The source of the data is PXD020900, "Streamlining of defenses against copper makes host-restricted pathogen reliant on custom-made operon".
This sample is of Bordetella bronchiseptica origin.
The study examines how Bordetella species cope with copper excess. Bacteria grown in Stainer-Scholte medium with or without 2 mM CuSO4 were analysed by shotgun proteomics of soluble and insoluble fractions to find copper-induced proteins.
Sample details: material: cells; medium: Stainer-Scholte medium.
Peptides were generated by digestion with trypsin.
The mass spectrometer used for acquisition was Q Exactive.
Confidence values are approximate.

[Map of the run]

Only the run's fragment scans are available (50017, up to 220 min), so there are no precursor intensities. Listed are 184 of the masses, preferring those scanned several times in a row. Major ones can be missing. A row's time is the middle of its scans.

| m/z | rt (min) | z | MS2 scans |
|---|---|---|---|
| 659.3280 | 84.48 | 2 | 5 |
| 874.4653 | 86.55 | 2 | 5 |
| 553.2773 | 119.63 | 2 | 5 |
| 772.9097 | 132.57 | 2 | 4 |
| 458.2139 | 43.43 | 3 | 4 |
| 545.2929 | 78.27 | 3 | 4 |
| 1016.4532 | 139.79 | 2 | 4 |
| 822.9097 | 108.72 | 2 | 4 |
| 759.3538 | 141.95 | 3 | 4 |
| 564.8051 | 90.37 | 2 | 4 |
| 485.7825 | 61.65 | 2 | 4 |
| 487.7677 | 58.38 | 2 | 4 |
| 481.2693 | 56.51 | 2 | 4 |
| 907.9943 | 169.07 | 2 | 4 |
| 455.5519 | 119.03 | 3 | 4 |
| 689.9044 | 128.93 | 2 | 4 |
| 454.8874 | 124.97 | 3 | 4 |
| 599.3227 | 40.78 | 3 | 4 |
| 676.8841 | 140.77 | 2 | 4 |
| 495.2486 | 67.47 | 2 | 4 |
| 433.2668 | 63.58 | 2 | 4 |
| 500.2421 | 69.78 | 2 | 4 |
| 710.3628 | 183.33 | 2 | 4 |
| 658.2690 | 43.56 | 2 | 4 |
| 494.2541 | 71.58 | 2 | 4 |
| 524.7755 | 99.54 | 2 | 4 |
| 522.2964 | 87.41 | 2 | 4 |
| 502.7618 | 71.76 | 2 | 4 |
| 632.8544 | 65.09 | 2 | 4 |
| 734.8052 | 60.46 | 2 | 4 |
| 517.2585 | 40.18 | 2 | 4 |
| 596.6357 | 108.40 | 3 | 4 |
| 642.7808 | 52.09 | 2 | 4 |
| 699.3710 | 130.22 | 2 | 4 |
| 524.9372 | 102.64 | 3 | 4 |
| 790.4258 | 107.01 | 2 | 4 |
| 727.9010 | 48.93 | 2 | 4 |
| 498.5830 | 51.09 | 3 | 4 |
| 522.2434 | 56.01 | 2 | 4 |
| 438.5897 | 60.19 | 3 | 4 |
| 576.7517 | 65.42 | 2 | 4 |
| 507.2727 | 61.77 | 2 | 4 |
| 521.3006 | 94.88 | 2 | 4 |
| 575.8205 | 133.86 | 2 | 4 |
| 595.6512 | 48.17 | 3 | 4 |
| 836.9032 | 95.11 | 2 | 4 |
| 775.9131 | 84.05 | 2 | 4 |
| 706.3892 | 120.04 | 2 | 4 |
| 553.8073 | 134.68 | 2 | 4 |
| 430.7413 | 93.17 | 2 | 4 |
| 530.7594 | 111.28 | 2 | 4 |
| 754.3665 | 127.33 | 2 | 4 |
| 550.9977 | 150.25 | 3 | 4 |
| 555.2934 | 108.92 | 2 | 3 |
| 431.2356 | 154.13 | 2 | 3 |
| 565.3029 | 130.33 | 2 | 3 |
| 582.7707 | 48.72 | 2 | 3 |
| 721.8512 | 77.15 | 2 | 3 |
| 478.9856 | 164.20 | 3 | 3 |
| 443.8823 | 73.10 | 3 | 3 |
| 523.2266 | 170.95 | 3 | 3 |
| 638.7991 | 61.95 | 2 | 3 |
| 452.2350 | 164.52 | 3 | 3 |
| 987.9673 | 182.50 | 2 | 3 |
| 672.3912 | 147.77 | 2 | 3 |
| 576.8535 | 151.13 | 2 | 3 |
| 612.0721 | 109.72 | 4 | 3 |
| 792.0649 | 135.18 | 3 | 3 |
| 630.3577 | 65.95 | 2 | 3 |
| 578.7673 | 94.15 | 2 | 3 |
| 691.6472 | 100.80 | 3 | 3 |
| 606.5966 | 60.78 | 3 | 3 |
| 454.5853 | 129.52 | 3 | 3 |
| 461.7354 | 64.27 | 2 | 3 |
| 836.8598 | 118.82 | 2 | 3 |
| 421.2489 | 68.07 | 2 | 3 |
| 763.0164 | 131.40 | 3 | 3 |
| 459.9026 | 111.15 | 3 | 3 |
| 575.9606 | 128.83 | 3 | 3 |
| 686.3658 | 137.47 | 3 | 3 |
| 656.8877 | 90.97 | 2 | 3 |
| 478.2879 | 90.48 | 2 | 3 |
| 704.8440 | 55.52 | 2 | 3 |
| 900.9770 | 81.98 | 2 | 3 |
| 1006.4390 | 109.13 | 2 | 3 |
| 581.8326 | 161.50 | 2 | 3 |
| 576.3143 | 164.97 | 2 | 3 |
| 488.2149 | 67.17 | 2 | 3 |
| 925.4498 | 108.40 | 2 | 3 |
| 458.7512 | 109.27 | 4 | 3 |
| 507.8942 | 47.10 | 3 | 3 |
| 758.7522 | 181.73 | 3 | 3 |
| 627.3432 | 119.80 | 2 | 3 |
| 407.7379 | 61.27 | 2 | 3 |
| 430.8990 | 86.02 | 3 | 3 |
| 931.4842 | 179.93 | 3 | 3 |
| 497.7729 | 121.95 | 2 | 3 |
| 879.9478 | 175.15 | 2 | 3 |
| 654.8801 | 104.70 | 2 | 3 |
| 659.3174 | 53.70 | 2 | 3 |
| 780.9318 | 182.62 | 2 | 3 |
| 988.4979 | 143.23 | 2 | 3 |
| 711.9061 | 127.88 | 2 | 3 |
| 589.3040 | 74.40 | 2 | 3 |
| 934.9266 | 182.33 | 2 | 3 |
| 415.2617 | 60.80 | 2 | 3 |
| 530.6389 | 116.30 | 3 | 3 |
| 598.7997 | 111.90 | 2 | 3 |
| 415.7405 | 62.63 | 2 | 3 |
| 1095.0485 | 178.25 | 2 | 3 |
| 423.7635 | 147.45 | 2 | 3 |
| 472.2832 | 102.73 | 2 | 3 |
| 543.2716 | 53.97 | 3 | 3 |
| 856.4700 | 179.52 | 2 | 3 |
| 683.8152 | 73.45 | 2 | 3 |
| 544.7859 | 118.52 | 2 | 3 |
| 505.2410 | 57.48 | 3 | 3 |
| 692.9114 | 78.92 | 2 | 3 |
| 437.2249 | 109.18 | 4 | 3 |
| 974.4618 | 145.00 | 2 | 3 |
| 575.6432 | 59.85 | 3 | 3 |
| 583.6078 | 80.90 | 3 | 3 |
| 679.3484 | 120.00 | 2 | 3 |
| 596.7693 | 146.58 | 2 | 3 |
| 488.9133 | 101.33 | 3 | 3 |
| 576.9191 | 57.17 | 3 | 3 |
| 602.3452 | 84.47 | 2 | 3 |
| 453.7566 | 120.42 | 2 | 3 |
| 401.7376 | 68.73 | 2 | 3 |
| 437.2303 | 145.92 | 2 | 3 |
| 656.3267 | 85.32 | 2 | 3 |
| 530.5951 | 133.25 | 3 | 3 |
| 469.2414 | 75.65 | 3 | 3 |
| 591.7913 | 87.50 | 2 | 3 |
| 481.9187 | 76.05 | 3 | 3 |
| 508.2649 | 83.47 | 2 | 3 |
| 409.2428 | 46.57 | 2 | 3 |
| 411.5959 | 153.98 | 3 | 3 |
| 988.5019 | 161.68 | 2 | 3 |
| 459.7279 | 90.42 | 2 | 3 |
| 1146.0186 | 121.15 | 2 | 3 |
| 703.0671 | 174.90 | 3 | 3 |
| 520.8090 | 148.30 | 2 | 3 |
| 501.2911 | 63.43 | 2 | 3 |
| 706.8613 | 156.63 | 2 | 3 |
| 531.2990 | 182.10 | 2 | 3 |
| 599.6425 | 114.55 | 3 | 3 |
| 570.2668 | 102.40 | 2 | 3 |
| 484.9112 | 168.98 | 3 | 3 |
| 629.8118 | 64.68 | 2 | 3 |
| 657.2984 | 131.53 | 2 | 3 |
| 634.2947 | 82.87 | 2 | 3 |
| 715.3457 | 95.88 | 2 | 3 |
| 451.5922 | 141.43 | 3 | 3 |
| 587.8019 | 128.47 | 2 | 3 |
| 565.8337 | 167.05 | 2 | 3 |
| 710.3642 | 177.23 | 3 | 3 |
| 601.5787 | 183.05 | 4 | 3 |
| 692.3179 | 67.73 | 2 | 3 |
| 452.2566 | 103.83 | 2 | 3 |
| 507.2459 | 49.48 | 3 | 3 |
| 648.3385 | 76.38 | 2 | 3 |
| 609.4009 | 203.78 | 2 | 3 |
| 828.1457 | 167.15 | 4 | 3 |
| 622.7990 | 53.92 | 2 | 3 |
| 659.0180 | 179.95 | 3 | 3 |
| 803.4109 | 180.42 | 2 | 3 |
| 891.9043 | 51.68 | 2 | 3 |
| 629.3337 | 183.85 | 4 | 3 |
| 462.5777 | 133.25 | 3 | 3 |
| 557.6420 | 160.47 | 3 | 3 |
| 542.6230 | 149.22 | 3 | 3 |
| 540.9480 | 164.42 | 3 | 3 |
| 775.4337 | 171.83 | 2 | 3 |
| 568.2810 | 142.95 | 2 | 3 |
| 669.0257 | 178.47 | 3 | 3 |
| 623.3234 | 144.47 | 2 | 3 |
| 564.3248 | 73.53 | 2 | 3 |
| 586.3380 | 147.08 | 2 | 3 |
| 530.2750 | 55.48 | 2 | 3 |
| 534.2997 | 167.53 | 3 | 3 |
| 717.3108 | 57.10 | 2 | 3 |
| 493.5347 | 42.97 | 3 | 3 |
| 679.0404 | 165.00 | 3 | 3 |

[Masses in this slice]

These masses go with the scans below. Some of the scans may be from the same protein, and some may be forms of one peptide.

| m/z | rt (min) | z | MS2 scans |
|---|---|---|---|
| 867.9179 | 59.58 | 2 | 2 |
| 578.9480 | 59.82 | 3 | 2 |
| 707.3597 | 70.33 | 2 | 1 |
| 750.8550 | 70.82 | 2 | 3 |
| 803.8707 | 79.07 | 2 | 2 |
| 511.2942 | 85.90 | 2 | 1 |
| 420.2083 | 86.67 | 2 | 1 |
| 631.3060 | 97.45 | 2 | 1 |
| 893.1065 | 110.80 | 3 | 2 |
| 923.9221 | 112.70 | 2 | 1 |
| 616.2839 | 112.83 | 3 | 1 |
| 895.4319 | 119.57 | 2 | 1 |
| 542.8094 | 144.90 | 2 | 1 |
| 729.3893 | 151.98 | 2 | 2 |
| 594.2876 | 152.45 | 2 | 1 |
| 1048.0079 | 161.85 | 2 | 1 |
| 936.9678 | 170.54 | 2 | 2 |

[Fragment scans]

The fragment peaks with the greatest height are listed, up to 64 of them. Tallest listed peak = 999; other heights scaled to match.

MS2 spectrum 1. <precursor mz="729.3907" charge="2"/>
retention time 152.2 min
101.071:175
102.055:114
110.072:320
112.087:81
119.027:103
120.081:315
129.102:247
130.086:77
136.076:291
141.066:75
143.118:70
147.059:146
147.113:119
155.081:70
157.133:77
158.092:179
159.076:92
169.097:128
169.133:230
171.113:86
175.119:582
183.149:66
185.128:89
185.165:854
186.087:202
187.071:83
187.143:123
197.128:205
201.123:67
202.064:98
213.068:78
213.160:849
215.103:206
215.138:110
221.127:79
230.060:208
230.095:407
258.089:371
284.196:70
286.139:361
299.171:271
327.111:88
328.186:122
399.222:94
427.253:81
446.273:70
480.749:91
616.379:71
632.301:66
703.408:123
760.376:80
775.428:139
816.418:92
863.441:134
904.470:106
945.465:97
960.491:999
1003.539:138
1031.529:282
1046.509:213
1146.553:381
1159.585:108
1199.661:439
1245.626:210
Peaks accounted for: 175.119 (y1 +R), 446.273 (y4 +GTL), 616.379 (y6 +GI), 703.408 (y7 +S), 863.441 (y8 +C[+57.0215]), 960.491 (y9 +P), 480.749 (y9++), 1031.529 (y10 +A), 1146.553 (y11 +D), 1245.626 (y12 +V), 213.160 (b2 +VL), 427.253 (b4 +VD), 158.092 (y1-NH3), 185.165 (a2), 286.139 (internal VDA), 328.186 (internal LVD), 399.222 (internal LVDA), 112.087 (imm R-NH3)
Possible identities:
1) VLVDAPC[+57.0215]SGIGTLR	secure, 99%
Source protein: SAM-dependent MTase RsmB/NOP-type domain-containing protein (BB2175, A0A0H3LRY7)
Probably mixed in: NALLTEAIAQEER, charge 2, m/z 729.39; its peaks: 186.087 (b2), 299.171 (b3), 632.301 (y5), 816.418 (y7), 945.465 (y8), 1046.509 (y9)

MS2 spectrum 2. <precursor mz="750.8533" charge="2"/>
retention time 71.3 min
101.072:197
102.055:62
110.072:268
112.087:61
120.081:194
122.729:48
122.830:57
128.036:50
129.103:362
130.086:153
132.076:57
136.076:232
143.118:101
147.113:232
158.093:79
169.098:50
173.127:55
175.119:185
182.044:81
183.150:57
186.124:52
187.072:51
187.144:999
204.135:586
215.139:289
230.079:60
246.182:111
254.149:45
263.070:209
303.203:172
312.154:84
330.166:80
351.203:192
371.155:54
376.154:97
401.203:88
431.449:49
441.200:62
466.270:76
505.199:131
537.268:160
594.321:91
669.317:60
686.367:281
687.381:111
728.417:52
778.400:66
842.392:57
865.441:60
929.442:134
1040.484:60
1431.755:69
Peaks accounted for: 147.113 (y1 +K), 204.135 (y2 +G), 303.203 (y3 +V), 466.270 (y4 +Y), 594.321 (y6 +GA), 929.442 (y9 +STM[+15.9949]), 215.139 (b2 +TL), 330.166 (b3 +D), 129.103 (y1-H2O), 130.086 (y1-NH3), 186.124 (y2-H2O), 865.441 (y9-CH4SO), 1040.484 (y10-NH3), 312.154 (b3-H2O), 187.144 (a2), 230.079 (internal DN), 101.072 (imm Q), 136.076 (imm Y)
Possible identities:
1) TLDNQSTM[+15.9949]GAYVGK	secure, 99%
Source protein: Receptor family ligand-binding protein (L490_1548, A0ABR4R950)

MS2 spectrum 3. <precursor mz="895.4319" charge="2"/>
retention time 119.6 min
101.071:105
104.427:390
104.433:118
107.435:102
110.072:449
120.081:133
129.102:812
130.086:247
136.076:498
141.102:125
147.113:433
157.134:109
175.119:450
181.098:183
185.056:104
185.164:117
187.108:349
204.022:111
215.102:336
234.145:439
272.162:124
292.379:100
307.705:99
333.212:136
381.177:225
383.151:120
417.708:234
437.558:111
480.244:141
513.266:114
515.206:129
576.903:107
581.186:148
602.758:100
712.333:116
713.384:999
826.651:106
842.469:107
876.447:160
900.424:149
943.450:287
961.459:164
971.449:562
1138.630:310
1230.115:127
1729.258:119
Peaks accounted for: no ion series assigned
Possible identities: not identified

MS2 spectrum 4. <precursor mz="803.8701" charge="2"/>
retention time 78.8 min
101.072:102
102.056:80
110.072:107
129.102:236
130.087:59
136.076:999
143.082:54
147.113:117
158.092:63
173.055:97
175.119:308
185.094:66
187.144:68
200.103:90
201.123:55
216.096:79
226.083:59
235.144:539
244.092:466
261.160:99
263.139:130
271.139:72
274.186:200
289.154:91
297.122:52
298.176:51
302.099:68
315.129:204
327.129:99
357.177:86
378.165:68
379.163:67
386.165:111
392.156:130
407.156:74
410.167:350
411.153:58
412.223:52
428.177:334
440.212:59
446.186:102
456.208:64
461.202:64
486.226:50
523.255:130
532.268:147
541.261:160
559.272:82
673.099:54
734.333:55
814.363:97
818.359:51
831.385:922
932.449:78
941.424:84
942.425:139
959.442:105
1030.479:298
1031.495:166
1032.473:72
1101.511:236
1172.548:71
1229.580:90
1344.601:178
Peaks accounted for: 175.119 (y1 +R), 274.186 (y2 +V), 532.268 (y4 +EE), 734.333 (y6 +SD), 831.385 (y7 +P), 959.442 (y8 +Q), 1030.479 (y9 +A), 1101.511 (y10 +A), 1172.548 (y11 +A), 1229.580 (y12 +G), 1344.601 (y13 +D), 263.139 (b2 +YV), 378.165 (b3 +D), 158.092 (y1-NH3), 814.363 (y7-NH3), 941.424 (y8-H2O), 942.425 (b10-H2O), 235.144 (a2), 143.082 (internal AA), 173.055 (internal DG), 185.094 (internal PS), 200.103 (internal AQ), 244.092 (internal DGA), 271.139 (internal AAQ), 315.129 (internal DGAA), 428.177 (internal QPSD), 101.072 (imm Q), 102.056 (imm E), 136.076 (imm Y)
Possible identities:
1) YVDGAAAQPSDEEVR	secure, 99%
Source protein: Receptor family ligand-binding protein (L490_1548, A0ABR4R950)

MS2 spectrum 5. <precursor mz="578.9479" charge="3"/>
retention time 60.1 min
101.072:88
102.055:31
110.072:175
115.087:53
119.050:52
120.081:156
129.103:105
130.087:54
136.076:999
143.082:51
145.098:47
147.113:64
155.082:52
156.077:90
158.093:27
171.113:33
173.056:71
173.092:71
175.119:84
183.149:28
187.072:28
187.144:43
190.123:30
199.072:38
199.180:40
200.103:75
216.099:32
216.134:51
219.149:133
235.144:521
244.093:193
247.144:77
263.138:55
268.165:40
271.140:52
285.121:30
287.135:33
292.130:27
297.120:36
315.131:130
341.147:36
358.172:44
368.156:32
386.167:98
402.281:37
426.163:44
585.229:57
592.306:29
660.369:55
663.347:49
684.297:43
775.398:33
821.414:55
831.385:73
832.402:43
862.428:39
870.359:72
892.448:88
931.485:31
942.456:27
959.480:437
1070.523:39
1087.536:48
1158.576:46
Against scan 4, this peptide measures about 128.10 Da heavier. The peaks in common include scan 4's b2. Shifted by that mass: scan 4's y2 to 402.281 (y3 here), y4 to 660.369 (y5 here), y6 to 862.428 (y7 here), y7 to 959.480 (y8 here), y8 to 1087.536 (y9 here).
Peaks accounted for: 147.113 (y1 +K), 402.281 (y3 +VR), 660.369 (y5 +EE), 775.398 (y6 +D), 862.428 (y7 +S), 959.480 (y8 +P), 1087.536 (y9 +Q), 1158.576 (y10 +A), 263.138 (b2 +YV), 129.103 (y1-H2O), 130.087 (y1-NH3), 942.456 (y8-NH3), 235.144 (a2), 115.087 (internal AA-CO), 143.082 (internal AA), 173.056 (internal DG), 200.103 (internal AQ), 244.093 (internal DGA), 271.140 (internal AAQ), 315.131 (internal DGAA), 101.072 (imm Q), 102.055 (imm E), 136.076 (imm Y)
Possible identities:
1) YVDGAAAQPSDEEVRK	secure, 99%
Source protein: Receptor family ligand-binding protein (L490_1548, A0ABR4R950)

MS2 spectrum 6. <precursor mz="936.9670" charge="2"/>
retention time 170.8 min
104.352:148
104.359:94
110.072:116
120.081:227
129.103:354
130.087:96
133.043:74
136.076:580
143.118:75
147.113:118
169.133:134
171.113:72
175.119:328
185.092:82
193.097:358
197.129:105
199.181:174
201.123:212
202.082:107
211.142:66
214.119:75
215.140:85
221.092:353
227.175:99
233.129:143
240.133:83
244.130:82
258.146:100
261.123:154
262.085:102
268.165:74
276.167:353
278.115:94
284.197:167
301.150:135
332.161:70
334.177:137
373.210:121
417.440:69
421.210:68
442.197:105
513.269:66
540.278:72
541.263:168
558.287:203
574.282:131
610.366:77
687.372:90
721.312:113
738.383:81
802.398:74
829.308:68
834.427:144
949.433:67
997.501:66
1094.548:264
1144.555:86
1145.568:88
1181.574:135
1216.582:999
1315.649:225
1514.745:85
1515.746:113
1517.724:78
Peaks accounted for: 175.119 (y1 +R), 276.167 (y2 +T), 721.312 (y6), 1216.582 (y11), 1315.649 (y12 +V), 258.146 (b3 +SGL), 558.287 (b6 +SNV), 240.133 (b3-H2O), 442.197 (b5-NH3), 540.278 (b6-H2O), 541.263 (b6-NH3), 268.165 (internal PVA), 284.197 (internal VAI), 301.150 (internal SNV)
Possible identities:
1) SGLSNVVPVAIDSENDTR	probable, 90%
Source protein: SAM-dependent MTase RsmB/NOP-type domain-containing protein (BB2175, A0A0H3LRY7)

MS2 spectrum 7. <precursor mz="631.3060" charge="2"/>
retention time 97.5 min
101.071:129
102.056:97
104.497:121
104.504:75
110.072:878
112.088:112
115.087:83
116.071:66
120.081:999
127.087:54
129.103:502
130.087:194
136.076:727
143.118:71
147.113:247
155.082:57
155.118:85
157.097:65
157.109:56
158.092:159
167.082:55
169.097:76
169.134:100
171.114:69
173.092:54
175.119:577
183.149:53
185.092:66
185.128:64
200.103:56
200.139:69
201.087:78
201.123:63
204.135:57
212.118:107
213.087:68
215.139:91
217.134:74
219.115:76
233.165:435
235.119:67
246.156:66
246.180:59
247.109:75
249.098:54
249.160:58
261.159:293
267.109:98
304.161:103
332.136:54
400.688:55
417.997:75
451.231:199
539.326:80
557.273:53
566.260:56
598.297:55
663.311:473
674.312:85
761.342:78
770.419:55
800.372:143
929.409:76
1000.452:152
Peaks accounted for: 175.119 (y1 +R), 304.161 (y2 +E), 451.231 (y3 +F), 566.260 (y4 +D), 663.311 (y5 +P), 800.372 (y6 +H), 400.688 (y6++), 929.409 (y7 +E), 1000.452 (y8 +A), 557.273 (y9++ +L), 261.159 (b2 +FL), 598.297 (b5 +AEH), 157.109 (y1-H2O), 158.092 (y1-NH3), 233.165 (a2), 173.092 (internal AE-CO), 185.092 (internal PD-CO), 185.128 (internal LA), 201.087 (internal AE), 213.087 (internal PD), 235.119 (internal HP), 249.098 (internal EH-H2O), 267.109 (internal EH), 102.056 (imm E), 110.072 (imm H), 112.088 (imm R-NH3), 120.081 (imm F)
Possible identities:
1) FLAEHPDFER selected as M+1	secure, 99%
Source protein: SAM-dependent MTase RsmB/NOP-type domain-containing protein (BB2175, A0A0H3LRY7)

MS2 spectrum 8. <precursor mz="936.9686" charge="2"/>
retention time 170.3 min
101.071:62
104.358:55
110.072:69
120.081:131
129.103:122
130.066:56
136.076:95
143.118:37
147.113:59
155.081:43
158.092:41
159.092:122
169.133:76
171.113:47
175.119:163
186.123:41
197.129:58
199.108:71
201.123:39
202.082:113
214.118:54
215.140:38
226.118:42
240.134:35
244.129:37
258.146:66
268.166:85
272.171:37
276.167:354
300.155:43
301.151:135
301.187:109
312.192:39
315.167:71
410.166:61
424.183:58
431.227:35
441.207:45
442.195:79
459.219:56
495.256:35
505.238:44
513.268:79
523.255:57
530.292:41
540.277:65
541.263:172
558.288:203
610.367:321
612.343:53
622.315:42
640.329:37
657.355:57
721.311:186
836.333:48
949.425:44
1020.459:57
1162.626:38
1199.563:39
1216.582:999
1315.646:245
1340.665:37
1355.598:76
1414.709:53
Same precursor as scan 6. The peaks in common include that scan's b3, b6, y1, y2, y6, y11 and y12.
Peaks accounted for: 175.119 (y1 +R), 276.167 (y2 +T), 505.238 (y4 +ND), 721.311 (y6 +SE), 836.333 (y7 +D), 949.425 (y8 +I), 1020.459 (y9 +A), 1216.582 (y11 +PV), 1315.646 (y12 +V), 1414.709 (y13 +V), 258.146 (b3 +SGL), 459.219 (b5 +SN), 558.288 (b6 +V), 657.355 (b7 +V), 158.092 (y1-NH3), 1199.563 (y11-NH3), 240.134 (b3-H2O), 441.207 (b5-H2O), 442.195 (b5-NH3), 540.277 (b6-H2O), 541.263 (b6-NH3), 640.329 (b7-NH3), 431.227 (a5), 530.292 (a6), 143.118 (internal GL-CO), 169.133 (internal VP-CO), 171.113 (internal GL), 186.123 (internal NV-CO), 197.129 (internal VP), 201.123 (internal LS), 202.082 (internal SN), 214.118 (internal NV), 268.166 (internal PVA), 300.155 (internal AID), 301.151 (internal SNV), 315.167 (internal LSN)
Possible identities:
1) SGLSNVVPVAIDSENDTR	secure, 99%
Source protein: SAM-dependent MTase RsmB/NOP-type domain-containing protein (BB2175, A0A0H3LRY7)

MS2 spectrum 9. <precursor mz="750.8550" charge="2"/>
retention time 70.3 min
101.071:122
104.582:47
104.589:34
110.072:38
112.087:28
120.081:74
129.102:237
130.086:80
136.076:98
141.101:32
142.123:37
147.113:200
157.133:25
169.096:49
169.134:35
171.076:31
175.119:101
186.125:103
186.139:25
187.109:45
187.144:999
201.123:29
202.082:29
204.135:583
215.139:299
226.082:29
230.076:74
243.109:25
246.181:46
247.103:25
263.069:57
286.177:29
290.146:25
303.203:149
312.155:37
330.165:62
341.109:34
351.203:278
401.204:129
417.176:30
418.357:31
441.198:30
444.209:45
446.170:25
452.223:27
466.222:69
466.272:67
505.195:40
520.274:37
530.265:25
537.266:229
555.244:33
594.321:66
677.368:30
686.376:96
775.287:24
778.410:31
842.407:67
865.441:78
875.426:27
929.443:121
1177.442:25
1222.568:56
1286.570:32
Same precursor as scan 2. Recurring here: that scan's b2, b3, y1, y2, y3, y6 and y9.
Peaks accounted for: 147.113 (y1 +K), 204.135 (y2 +G), 303.203 (y3 +V), 594.321 (y6 +GAY), 842.407 (y8 +TM[+15.9949]), 929.443 (y9 +S), 1286.570 (y12 +DNQ), 215.139 (b2 +TL), 330.165 (b3 +D), 444.209 (b4 +N), 129.102 (y1-H2O), 130.086 (y1-NH3), 186.125 (y2-H2O), 187.109 (y2-NH3), 286.177 (y3-NH3), 520.274 (y5-NH3), 778.410 (y8-CH4SO), 865.441 (y9-CH4SO), 1222.568 (y12-CH4SO), 312.155 (b3-H2O), 555.244 (b5-NH3), 187.144 (a2), 202.082 (internal DN-CO), 230.076 (internal DN), 243.109 (internal NQ), 101.071 (imm Q), 136.076 (imm Y)
Possible identities:
1) TLDNQSTM[+15.9949]GAYVGK	secure, 99%
Source protein: Receptor family ligand-binding protein (L490_1548, A0ABR4R950)

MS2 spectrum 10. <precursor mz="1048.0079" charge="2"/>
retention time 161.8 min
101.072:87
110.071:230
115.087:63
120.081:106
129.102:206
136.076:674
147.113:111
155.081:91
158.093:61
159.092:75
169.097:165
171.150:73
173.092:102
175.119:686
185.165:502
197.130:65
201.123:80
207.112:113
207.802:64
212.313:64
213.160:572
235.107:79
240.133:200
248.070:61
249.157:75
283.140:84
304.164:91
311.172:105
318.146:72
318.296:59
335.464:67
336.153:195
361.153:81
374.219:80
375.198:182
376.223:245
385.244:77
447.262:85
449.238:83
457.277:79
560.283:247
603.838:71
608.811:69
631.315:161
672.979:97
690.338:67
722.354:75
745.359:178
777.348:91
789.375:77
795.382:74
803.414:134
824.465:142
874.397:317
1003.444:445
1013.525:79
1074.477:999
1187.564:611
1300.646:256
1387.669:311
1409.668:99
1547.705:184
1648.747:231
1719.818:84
Peaks accounted for: 175.119 (y1 +R), 304.164 (y2 +E), 375.198 (y3 +A), 560.283 (y5 +GQ), 631.315 (y6 +A), 745.359 (y7 +N), 874.397 (y8 +E), 1003.444 (y9 +E), 1074.477 (y10 +A), 1187.564 (y11 +L), 1300.646 (y12 +L), 1387.669 (y13 +S), 1547.705 (y14 +C[+57.0215]), 1648.747 (y15 +T), 1719.818 (y16 +A), 213.160 (b2 +LV), 376.223 (b3 +Y), 447.262 (b4 +A), 795.382 (b7 +TC[+57.0215]S), 158.093 (y1-NH3), 690.338 (b6-H2O), 777.348 (b7-H2O), 185.165 (a2), 155.081 (internal AT-H2O), 173.092 (internal AT), 201.123 (internal SL), 207.112 (internal YA-CO), 235.107 (internal YA), 248.070 (internal C[+57.0215]S), 318.146 (internal YAT-H2O), 336.153 (internal YAT), 361.153 (internal C[+57.0215]SL), 385.244 (internal SLLA), 101.072 (imm Q), 136.076 (imm Y)
Possible identities:
1) LVYATC[+57.0215]SLLAEENAGQAER	secure, 99%
Source protein: SAM-dependent MTase RsmB/NOP-type domain-containing protein (BB2175, A0A0H3LRY7)

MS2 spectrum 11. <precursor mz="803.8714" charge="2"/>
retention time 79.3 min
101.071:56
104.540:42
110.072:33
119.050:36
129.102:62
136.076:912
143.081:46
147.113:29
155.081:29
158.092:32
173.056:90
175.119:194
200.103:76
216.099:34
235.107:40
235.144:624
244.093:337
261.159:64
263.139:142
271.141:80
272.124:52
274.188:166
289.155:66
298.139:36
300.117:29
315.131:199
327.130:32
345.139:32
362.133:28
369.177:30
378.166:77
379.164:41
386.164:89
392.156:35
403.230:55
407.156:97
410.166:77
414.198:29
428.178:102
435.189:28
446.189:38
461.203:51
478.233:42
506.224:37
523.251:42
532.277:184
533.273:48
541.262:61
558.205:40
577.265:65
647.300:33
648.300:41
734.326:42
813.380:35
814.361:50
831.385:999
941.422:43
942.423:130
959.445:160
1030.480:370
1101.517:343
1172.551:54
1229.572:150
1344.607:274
Same precursor as scan 4. The peaks in common include scan 4's y6, y7, y8, y9, y10, y11, y12 and y13.
Peaks accounted for: 175.119 (y1 +R), 274.188 (y2 +V), 403.230 (y3 +E), 532.277 (y4 +E), 647.300 (y5 +D), 734.326 (y6 +S), 831.385 (y7 +P), 959.445 (y8 +Q), 1030.480 (y9 +A), 1101.517 (y10 +A), 1172.551 (y11 +A), 1229.572 (y12 +G), 1344.607 (y13 +D), 263.139 (b2 +YV), 378.166 (b3 +D), 435.189 (b4 +G), 506.224 (b5 +A), 577.265 (b6 +A), 648.300 (b7 +A), 158.092 (y1-NH3), 813.380 (y7-H2O), 814.361 (y7-NH3), 942.423 (b10-H2O), 235.144 (a2), 478.233 (a5), 143.081 (internal AA), 173.056 (internal DG), 200.103 (internal AQ), 244.093 (internal DGA), 271.141 (internal AAQ), 272.124 (internal VDG), 300.117 (internal PSD), 315.131 (internal DGAA), 428.178 (internal QPSD), 558.205 (internal PSDEE), 101.071 (imm Q), 136.076 (imm Y)
Possible identities:
1) YVDGAAAQPSDEEVR	secure, 99%
Source protein: Receptor family ligand-binding protein (L490_1548, A0ABR4R950)

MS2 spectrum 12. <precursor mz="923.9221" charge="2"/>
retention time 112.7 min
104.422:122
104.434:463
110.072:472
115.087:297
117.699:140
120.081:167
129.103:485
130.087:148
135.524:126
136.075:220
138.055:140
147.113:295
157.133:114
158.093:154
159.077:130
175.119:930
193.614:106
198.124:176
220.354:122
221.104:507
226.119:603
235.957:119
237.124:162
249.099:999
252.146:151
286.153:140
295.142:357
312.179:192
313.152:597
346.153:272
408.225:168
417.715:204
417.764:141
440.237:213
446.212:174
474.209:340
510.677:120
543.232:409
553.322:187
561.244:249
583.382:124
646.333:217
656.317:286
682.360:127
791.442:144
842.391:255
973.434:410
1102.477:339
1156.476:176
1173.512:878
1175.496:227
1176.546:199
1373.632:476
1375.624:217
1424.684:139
Peaks accounted for: 175.119 (y1 +R), 312.179 (y2 +H), 440.237 (y3 +Q), 553.322 (y4 +L), 682.360 (y5 +E), 842.391 (y6 +C[+57.0215]), 973.434 (y7 +M), 1102.477 (y8 +E), 1173.512 (y9 +A), 1373.632 (y11 +SI), 249.099 (b2 +[-17.0265]-QH), 346.153 (b3 +P), 474.209 (b4 +Q), 561.244 (b5 +S), 158.093 (y1-NH3), 1156.476 (y9-NH3), 543.232 (b5-H2O), 656.317 (b6-H2O), 221.104 (a2), 446.212 (a4), 198.124 (internal PQ-CO), 226.119 (internal PQ), 295.142 (internal PQS-H2O), 313.152 (internal PQS), 110.072 (imm H)
Possible identities:
1) [-17.0265]-QHPQSIAEMC[+57.0215]ELQHR	secure, 99%
Source protein: SAM-dependent MTase RsmB/NOP-type domain-containing protein (BB2175, A0A0H3LRY7)

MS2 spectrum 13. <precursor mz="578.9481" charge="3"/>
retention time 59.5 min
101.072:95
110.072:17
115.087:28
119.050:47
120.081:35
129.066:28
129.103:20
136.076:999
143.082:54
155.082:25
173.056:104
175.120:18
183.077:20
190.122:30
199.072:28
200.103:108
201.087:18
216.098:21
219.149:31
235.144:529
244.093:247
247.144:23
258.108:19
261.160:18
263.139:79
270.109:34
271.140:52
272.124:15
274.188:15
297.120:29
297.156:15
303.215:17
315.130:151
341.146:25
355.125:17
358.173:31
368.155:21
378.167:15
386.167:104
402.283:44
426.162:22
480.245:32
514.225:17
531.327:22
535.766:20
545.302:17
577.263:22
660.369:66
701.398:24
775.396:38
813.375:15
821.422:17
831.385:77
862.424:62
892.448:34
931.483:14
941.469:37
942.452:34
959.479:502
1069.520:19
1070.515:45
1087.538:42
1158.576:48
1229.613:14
The same precursor as scan 5. The peaks in common include that scan's b2, y3, y5, y6, y7, y8, y9 and y10.
Peaks accounted for: 303.215 (y2 +RK), 402.283 (y3 +V), 531.327 (y4 +E), 660.369 (y5 +E), 775.396 (y6 +D), 862.424 (y7 +S), 959.479 (y8 +P), 480.245 (y8++), 1087.538 (y9 +Q), 1158.576 (y10 +A), 1229.613 (y11 +A), 263.139 (b2 +YV), 378.167 (b3 +D), 577.263 (b6 +GAA), 129.103 (y1-H2O), 941.469 (y8-H2O), 942.452 (y8-NH3), 1069.520 (y9-H2O), 1070.515 (y9-NH3), 535.766 (y9-NH3++), 235.144 (a2), 115.087 (internal AA-CO), 129.066 (internal GA), 143.082 (internal AA), 173.056 (internal DG), 200.103 (internal AQ), 244.093 (internal DGA), 271.140 (internal AAQ), 272.124 (internal VDG), 297.156 (internal AQP), 315.130 (internal DGAA), 101.072 (imm Q), 136.076 (imm Y)
Possible identities:
1) YVDGAAAQPSDEEVRK	secure, 99%
Source protein: Receptor family ligand-binding protein (L490_1548, A0ABR4R950)

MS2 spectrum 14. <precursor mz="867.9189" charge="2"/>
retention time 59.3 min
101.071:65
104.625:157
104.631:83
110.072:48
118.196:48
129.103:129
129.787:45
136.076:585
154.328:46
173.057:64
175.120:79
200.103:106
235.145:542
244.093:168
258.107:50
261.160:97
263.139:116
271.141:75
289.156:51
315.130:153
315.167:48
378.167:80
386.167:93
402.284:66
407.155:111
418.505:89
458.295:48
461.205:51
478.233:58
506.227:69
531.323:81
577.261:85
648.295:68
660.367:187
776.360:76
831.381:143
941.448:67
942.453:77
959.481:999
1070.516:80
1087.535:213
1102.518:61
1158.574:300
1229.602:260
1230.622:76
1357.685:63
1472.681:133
Same neutral mass as scan 13, at another charge and at about the same time. The peaks in common include scan 13's b6, y3, y4, y5, y8, y9, y10 and y11.
Peaks accounted for: 402.284 (y3 +VRK), 531.323 (y4 +E), 660.367 (y5 +E), 959.481 (y8 +PSD), 1087.535 (y9 +Q), 1158.574 (y10 +A), 1229.602 (y11 +A), 1357.685 (y13 +GA), 1472.681 (y14 +D), 263.139 (b2 +YV), 378.167 (b3 +D), 506.227 (b5 +GA), 577.261 (b6 +A), 648.295 (b7 +A), 776.360 (b8 +Q), 129.103 (y1-H2O), 942.453 (y8-NH3), 1070.516 (y9-NH3), 235.145 (a2), 478.233 (a5), 173.057 (internal DG), 200.103 (internal AQ), 244.093 (internal DGA), 271.141 (internal AAQ), 315.130 (internal DGAA), 101.071 (imm Q), 136.076 (imm Y)
Possible identities:
1) YVDGAAAQPSDEEVRK	secure, 99%
Source protein: Receptor family ligand-binding protein (L490_1548, A0ABR4R950)

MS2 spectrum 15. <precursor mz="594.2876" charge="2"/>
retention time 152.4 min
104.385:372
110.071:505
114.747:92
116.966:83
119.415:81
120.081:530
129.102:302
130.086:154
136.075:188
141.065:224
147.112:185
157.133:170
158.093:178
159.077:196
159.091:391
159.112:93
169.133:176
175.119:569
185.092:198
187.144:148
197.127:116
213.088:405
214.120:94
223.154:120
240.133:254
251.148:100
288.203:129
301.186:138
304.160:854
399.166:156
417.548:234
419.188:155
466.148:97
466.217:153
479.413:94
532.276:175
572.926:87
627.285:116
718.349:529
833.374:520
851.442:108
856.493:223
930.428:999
Peaks accounted for: 175.119 (y1 +R), 304.160 (y2 +E), 419.188 (y3 +D), 532.276 (y4 +L), 718.349 (y5 +W), 833.374 (y6 +D), 930.428 (y7 +P), 159.077 (b2 +AS), 158.093 (y1-NH3), 141.065 (b2-H2O), 240.133 (b3-H2O), 169.133 (internal VP-CO), 185.092 (internal PD-CO), 197.127 (internal VP), 213.088 (internal PD), 399.166 (internal PDW), 159.091 (imm W)
Possible identities:
1) ASVPDWLDER	secure, 99%
Source protein: SAM-dependent MTase RsmB/NOP-type domain-containing protein (BB2175, A0A0H3LRY7)

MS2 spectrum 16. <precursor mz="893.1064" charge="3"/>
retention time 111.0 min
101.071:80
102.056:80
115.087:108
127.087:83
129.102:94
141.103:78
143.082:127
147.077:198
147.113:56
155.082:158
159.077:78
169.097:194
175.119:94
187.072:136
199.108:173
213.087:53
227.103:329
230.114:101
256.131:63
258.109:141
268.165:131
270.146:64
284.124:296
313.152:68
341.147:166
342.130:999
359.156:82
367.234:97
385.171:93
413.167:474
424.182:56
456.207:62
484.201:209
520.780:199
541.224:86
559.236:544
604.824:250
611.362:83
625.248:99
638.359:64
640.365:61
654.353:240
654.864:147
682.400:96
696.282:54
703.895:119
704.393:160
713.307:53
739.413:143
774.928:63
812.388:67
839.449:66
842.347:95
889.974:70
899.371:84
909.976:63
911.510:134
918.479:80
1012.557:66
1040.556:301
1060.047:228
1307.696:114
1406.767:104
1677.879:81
Peaks accounted for: 147.077 (y2 +AG), 559.236 (y6), 842.347 (y9 +PGE), 899.371 (y10 +G), 611.362 (b6), 682.400 (b7 +A), 911.510 (b9 +TQ), 1040.556 (b10 +E), 520.780 (b10++), 604.824 (b12++ +PA), 1307.696 (b13 +V), 654.353 (b13++), 1406.767 (b14 +V), 703.895 (b14++), 739.413 (b15++ +A), 774.928 (b16++ +A), 1677.879 (b17 +E), 839.449 (b17++), 889.974 (b18++ +T), 918.479 (b19++ +G), 1060.047 (b22++ +PGE), 541.224 (y6-H2O), 909.976 (b19-NH3++), 1012.557 (a10), 230.114 (internal SAA), 256.131 (internal PSA), 258.109 (internal DAA), 268.165 (internal PAV), 284.124 (internal PGE), 313.152 (internal TGPG), 341.147 (internal GPGE), 342.130 (internal PED), 359.156 (internal TQE), 367.234 (internal PAVV), 385.171 (internal ETGP), 413.167 (internal GEPE), 456.207 (internal TQEP), 484.201 (internal PEDAA), 625.248 (internal PGEPED), 101.071 (imm Q), 102.056 (imm E), 704.393 (b14++ 13C)
Possible identities:
1) RKPSAAATQEPAVVAAETGPGEPEDAAG	secure, 99%
Source protein: SAM-dependent MTase RsmB/NOP-type domain-containing protein (BB2175, A0A0H3LRY7)

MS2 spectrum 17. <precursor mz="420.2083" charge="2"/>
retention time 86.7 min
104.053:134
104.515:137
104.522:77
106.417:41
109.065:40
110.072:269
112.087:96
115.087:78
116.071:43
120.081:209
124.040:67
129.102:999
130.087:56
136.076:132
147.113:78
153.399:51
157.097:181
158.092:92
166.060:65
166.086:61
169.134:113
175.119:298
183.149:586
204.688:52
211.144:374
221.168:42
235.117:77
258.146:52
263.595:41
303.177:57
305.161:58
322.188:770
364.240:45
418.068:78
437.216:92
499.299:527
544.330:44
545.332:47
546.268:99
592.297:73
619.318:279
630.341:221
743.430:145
Peaks accounted for: 175.119 (y1 +R), 322.188 (y2 +F), 437.216 (y3 +D), 157.097 (b2 +GV), 158.092 (y1-NH3), 305.161 (y2-NH3), 619.318 (y5-CH4SO), 129.102 (a2), 104.053 (imm M), 112.087 (imm R-NH3), 120.081 (imm F)
Possible identities:
1) GVM[+15.9949]VDFR	uncertain, 60%
2) anything else	uncertain, 40%
Source protein: Receptor family ligand-binding protein (L490_1548, A0ABR4R950), if the peptide is right

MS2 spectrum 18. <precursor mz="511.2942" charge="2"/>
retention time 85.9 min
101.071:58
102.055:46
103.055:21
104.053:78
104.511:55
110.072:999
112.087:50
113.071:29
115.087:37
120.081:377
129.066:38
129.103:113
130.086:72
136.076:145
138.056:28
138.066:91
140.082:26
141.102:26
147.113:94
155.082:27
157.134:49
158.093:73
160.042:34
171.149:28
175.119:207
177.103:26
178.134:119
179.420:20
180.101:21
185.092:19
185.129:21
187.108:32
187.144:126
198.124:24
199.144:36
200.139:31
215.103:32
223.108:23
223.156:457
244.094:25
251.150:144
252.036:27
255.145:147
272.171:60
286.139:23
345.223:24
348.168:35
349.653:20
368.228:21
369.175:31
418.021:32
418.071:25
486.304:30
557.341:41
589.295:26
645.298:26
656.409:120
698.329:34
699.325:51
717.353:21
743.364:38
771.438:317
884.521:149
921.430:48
Peaks accounted for: 175.119 (y1 +R), 272.171 (y2 +P), 486.304 (y4 +TL), 557.341 (y5 +A), 656.409 (y6 +V), 771.438 (y7 +D), 884.521 (y8 +I), 251.150 (b2 +HI), 158.093 (y1-NH3), 255.145 (y2-NH3), 368.228 (y3-NH3), 348.168 (b3-H2O), 223.156 (a2), 187.108 (internal DV-CO), 215.103 (internal DV), 286.139 (internal DVA), 110.072 (imm H), 112.087 (imm R-NH3)
Possible identities:
1) HIDVATLPR	secure, 99%
Source protein: SAM-dependent MTase RsmB/NOP-type domain-containing protein (BB2175, A0A0H3LRY7)

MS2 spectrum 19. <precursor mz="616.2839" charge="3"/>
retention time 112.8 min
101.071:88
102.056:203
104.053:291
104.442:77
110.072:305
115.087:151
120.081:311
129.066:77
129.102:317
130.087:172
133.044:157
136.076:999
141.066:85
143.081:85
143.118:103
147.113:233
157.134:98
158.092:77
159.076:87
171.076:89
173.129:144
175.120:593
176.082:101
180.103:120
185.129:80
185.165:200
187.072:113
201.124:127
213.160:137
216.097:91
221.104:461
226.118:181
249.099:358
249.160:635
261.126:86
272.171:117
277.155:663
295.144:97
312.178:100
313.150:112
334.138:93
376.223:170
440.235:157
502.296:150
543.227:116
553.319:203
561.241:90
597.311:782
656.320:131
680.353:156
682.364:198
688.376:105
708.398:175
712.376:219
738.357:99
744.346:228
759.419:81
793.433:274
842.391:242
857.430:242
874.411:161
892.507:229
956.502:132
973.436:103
The same neutral mass as scan 12, in a different charge state and at about the same time. Shared peaks include scan 12's b5, y1, y2, y3, y4, y5, y6 and y7.
Peaks accounted for: 175.120 (y1 +R), 312.178 (y2 +H), 440.235 (y3 +Q), 553.319 (y4 +L), 682.364 (y5 +E), 842.391 (y6 +C[+57.0215]), 973.436 (y7 +M), 249.099 (b2 +[-17.0265]-QH), 561.241 (b5 +PQS), 874.411 (b8 +IAE), 158.092 (y1-NH3), 543.227 (b5-H2O), 656.320 (b6-H2O), 221.104 (a2), 313.150 (internal PQS), 101.071 (imm Q), 102.056 (imm E), 104.053 (imm M), 110.072 (imm H), 133.044 (imm C(cam))
Possible identities:
1) [-17.0265]-QHPQSIAEMC[+57.0215]ELQHR	secure, 99%
Source protein: SAM-dependent MTase RsmB/NOP-type domain-containing protein (BB2175, A0A0H3LRY7)
Probably mixed in: YLVLM[+15.9949]PNNPR, charge 2, m/z 616.83; its peaks: 272.171 (y2), 277.155 (b2), 376.223 (b3), 597.311 (y5), 744.346 (y6), 857.430 (y7), 956.502 (y8)

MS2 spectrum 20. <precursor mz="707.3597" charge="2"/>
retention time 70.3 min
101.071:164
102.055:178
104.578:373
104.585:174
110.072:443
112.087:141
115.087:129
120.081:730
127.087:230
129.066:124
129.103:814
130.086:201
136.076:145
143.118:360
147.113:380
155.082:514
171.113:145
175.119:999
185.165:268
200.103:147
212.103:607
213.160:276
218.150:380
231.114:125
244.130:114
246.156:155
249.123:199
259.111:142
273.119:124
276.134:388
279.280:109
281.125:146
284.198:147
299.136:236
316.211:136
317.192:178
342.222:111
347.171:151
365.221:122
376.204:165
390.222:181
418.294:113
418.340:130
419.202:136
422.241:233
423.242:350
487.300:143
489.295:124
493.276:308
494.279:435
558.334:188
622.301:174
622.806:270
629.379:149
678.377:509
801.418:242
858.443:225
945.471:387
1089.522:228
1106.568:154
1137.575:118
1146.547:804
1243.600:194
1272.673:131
Peaks accounted for: no ion series assigned
Possible identities: unidentified

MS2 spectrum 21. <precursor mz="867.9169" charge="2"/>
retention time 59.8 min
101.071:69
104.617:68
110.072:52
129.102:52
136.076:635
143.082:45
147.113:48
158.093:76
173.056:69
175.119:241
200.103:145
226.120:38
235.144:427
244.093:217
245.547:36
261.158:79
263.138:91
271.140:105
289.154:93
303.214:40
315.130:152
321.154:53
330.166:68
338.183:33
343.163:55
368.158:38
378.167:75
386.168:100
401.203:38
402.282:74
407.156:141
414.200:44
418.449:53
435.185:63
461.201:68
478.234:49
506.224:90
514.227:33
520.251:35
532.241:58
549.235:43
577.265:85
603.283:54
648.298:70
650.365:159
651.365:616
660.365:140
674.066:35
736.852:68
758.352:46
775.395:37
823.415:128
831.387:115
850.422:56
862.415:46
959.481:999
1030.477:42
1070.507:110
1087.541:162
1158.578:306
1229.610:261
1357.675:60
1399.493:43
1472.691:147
The same neutral mass as scan 5, at another charge and at about the same time. Shared peaks include scan 5's y1, y3, y5, y6, y7, y8, y9 and y10.
Peaks accounted for: 147.113 (y1 +K), 303.214 (y2 +R), 402.282 (y3 +V), 660.365 (y5 +EE), 775.395 (y6 +D), 862.415 (y7 +S), 959.481 (y8 +P), 1087.541 (y9 +Q), 1158.578 (y10 +A), 1229.610 (y11 +A), 1357.675 (y13 +GA), 1472.691 (y14 +D), 736.852 (y14++), 263.138 (b2 +YV), 378.167 (b3 +D), 435.185 (b4 +G), 506.224 (b5 +A), 577.265 (b6 +A), 648.298 (b7 +A), 129.102 (y1-H2O), 1070.507 (y9-NH3), 758.352 (b8-H2O), 235.144 (a2), 143.082 (internal AA), 173.056 (internal DG), 200.103 (internal AQ), 226.120 (internal QP), 244.093 (internal DGA), 271.140 (internal AAQ), 315.130 (internal DGAA), 343.163 (internal VDGA), 101.071 (imm Q), 136.076 (imm Y)
Possible identities:
1) YVDGAAAQPSDEEVRK	secure, 99%
Source protein: Receptor family ligand-binding protein (L490_1548, A0ABR4R950)

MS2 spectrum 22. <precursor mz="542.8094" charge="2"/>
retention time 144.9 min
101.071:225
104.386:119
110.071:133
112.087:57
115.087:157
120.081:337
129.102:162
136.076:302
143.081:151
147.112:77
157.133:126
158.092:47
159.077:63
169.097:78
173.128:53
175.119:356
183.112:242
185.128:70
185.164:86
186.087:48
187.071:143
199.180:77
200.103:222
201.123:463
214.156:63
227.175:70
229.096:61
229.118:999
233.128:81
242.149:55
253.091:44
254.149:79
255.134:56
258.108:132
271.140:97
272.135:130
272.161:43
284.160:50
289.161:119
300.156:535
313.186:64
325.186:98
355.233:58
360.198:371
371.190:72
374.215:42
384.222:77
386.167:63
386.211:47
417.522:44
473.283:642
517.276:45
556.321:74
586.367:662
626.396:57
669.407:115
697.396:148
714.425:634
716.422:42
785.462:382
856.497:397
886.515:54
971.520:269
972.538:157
Peaks accounted for: 175.119 (y1 +R), 289.161 (y2 +N), 360.198 (y3 +A), 473.283 (y4 +L), 586.367 (y5 +L), 714.425 (y6 +Q), 785.462 (y7 +A), 856.497 (y8 +A), 971.520 (y9 +D), 229.118 (b2 +LD), 300.156 (b3 +A), 371.190 (b4 +A), 158.092 (y1-NH3), 272.135 (y2-NH3), 697.396 (y6-NH3), 201.123 (a2), 272.161 (a3), 115.087 (internal AA-CO), 143.081 (internal AA), 157.133 (internal LA-CO), 159.077 (internal DA-CO), 185.128 (internal LA), 186.087 (internal AN), 187.071 (internal DA), 199.180 (internal LL-CO), 200.103 (internal AQ), 214.156 (internal QL-CO), 227.175 (internal LL), 242.149 (internal QL), 258.108 (internal DAA), 271.140 (internal AAQ), 313.186 (internal AQL), 355.233 (internal QLL), 384.222 (internal AAQL), 386.167 (internal DAAQ), 101.071 (imm Q), 112.087 (imm R-NH3)
Possible identities:
1) LDAAQLLANR	secure, 99%
Source protein: SAM-dependent MTase RsmB/NOP-type domain-containing protein (BB2175, A0A0H3LRY7)

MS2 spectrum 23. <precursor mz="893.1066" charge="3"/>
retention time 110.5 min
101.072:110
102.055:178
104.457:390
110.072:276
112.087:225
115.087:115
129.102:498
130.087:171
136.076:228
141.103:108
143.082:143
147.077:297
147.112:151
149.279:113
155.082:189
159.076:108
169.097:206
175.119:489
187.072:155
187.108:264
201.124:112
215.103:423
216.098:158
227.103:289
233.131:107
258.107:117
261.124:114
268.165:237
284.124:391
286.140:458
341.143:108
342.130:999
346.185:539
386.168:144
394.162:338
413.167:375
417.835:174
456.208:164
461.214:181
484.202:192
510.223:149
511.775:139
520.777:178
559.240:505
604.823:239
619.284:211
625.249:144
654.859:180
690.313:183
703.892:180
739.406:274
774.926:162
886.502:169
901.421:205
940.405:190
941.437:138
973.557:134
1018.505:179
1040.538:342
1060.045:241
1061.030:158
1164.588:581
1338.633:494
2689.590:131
The same precursor as scan 16. Shared peaks include scan 16's b10++, b12++, b14++, b15++, b16++, b22++, y2 and y6.
Peaks accounted for: 147.077 (y2 +AG), 559.240 (y6), 1040.538 (b10), 520.777 (b10++), 604.823 (b12++ +PA), 703.892 (b14++ +VV), 739.406 (b15++ +A), 774.926 (b16++ +A), 1060.045 (b22++), 511.775 (b10-H2O++), 1164.588 (b24-NH3++), 258.107 (internal DAA), 268.165 (internal PAV), 284.124 (internal PGE), 341.143 (internal GPGE), 342.130 (internal PED), 413.167 (internal GEPE), 456.208 (internal TQEP), 484.202 (internal PEDAA), 625.249 (internal PGEPED), 101.072 (imm Q), 102.055 (imm E), 112.087 (imm R-NH3)
Possible identities:
1) RKPSAAATQEPAVVAAETGPGEPEDAAG	probable, 90%
Source protein: SAM-dependent MTase RsmB/NOP-type domain-containing protein (BB2175, A0A0H3LRY7)

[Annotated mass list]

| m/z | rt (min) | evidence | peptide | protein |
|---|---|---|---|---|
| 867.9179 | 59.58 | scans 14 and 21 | YVDGAAAQPSDEEVRK | Receptor family ligand-binding protein (A0ABR4R950) |
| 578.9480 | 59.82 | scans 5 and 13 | YVDGAAAQPSDEEVRK | Receptor family ligand-binding protein (A0ABR4R950) |
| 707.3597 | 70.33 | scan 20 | unknown | - |
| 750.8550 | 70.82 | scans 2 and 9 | TLDNQSTM[+15.9949]GAYVGK | Receptor family ligand-binding protein (A0ABR4R950) |
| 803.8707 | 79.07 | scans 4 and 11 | YVDGAAAQPSDEEVR | Receptor family ligand-binding protein (A0ABR4R950) |
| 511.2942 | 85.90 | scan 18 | HIDVATLPR | SAM-dependent MTase RsmB/NOP-type domain-containing protein (A0A0H3LRY7) |
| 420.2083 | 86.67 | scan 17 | GVM[+15.9949]VDFR (uncertain) | Receptor family ligand-binding protein (A0ABR4R950), if the peptide is right |
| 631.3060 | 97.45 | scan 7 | FLAEHPDFER selected as M+1 | SAM-dependent MTase RsmB/NOP-type domain-containing protein (A0A0H3LRY7) |
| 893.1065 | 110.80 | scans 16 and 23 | RKPSAAATQEPAVVAAETGPGEPEDAAG | SAM-dependent MTase RsmB/NOP-type domain-containing protein (A0A0H3LRY7) |
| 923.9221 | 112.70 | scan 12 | [-17.0265]-QHPQSIAEMC[+57.0215]ELQHR | SAM-dependent MTase RsmB/NOP-type domain-containing protein (A0A0H3LRY7) |
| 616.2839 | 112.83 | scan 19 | [-17.0265]-QHPQSIAEMC[+57.0215]ELQHR | SAM-dependent MTase RsmB/NOP-type domain-containing protein (A0A0H3LRY7) |
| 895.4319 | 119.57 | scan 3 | unknown | - |
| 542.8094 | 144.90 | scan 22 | LDAAQLLANR | SAM-dependent MTase RsmB/NOP-type domain-containing protein (A0A0H3LRY7) |
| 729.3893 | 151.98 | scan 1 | VLVDAPC[+57.0215]SGIGTLR | SAM-dependent MTase RsmB/NOP-type domain-containing protein (A0A0H3LRY7) |
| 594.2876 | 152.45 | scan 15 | ASVPDWLDER | SAM-dependent MTase RsmB/NOP-type domain-containing protein (A0A0H3LRY7) |
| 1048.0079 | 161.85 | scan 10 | LVYATC[+57.0215]SLLAEENAGQAER | SAM-dependent MTase RsmB/NOP-type domain-containing protein (A0A0H3LRY7) |
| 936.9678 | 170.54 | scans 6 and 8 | SGLSNVVPVAIDSENDTR | SAM-dependent MTase RsmB/NOP-type domain-containing protein (A0A0H3LRY7) |

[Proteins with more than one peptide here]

- Scans 1, 6, 7, 8, 10, 12, 15, 16, 18, 19, 22 and 23: 9 peptides of SAM-dependent MTase RsmB/NOP-type domain-containing protein (BB2175, A0A0H3LRY7). These scans cover residues 94-102, 106-115, 258-275, 286-299, 308-322, 337-375 and 406-433 of its 433 residues.
- Scans 2, 4, 5, 9, 11, 13, 14 and 21: 3 peptides of Receptor family ligand-binding protein (L490_1548, A0ABR4R950). These scans cover residues 354-367 and 382-397 of its 402 residues. Scan 17 may belong here too.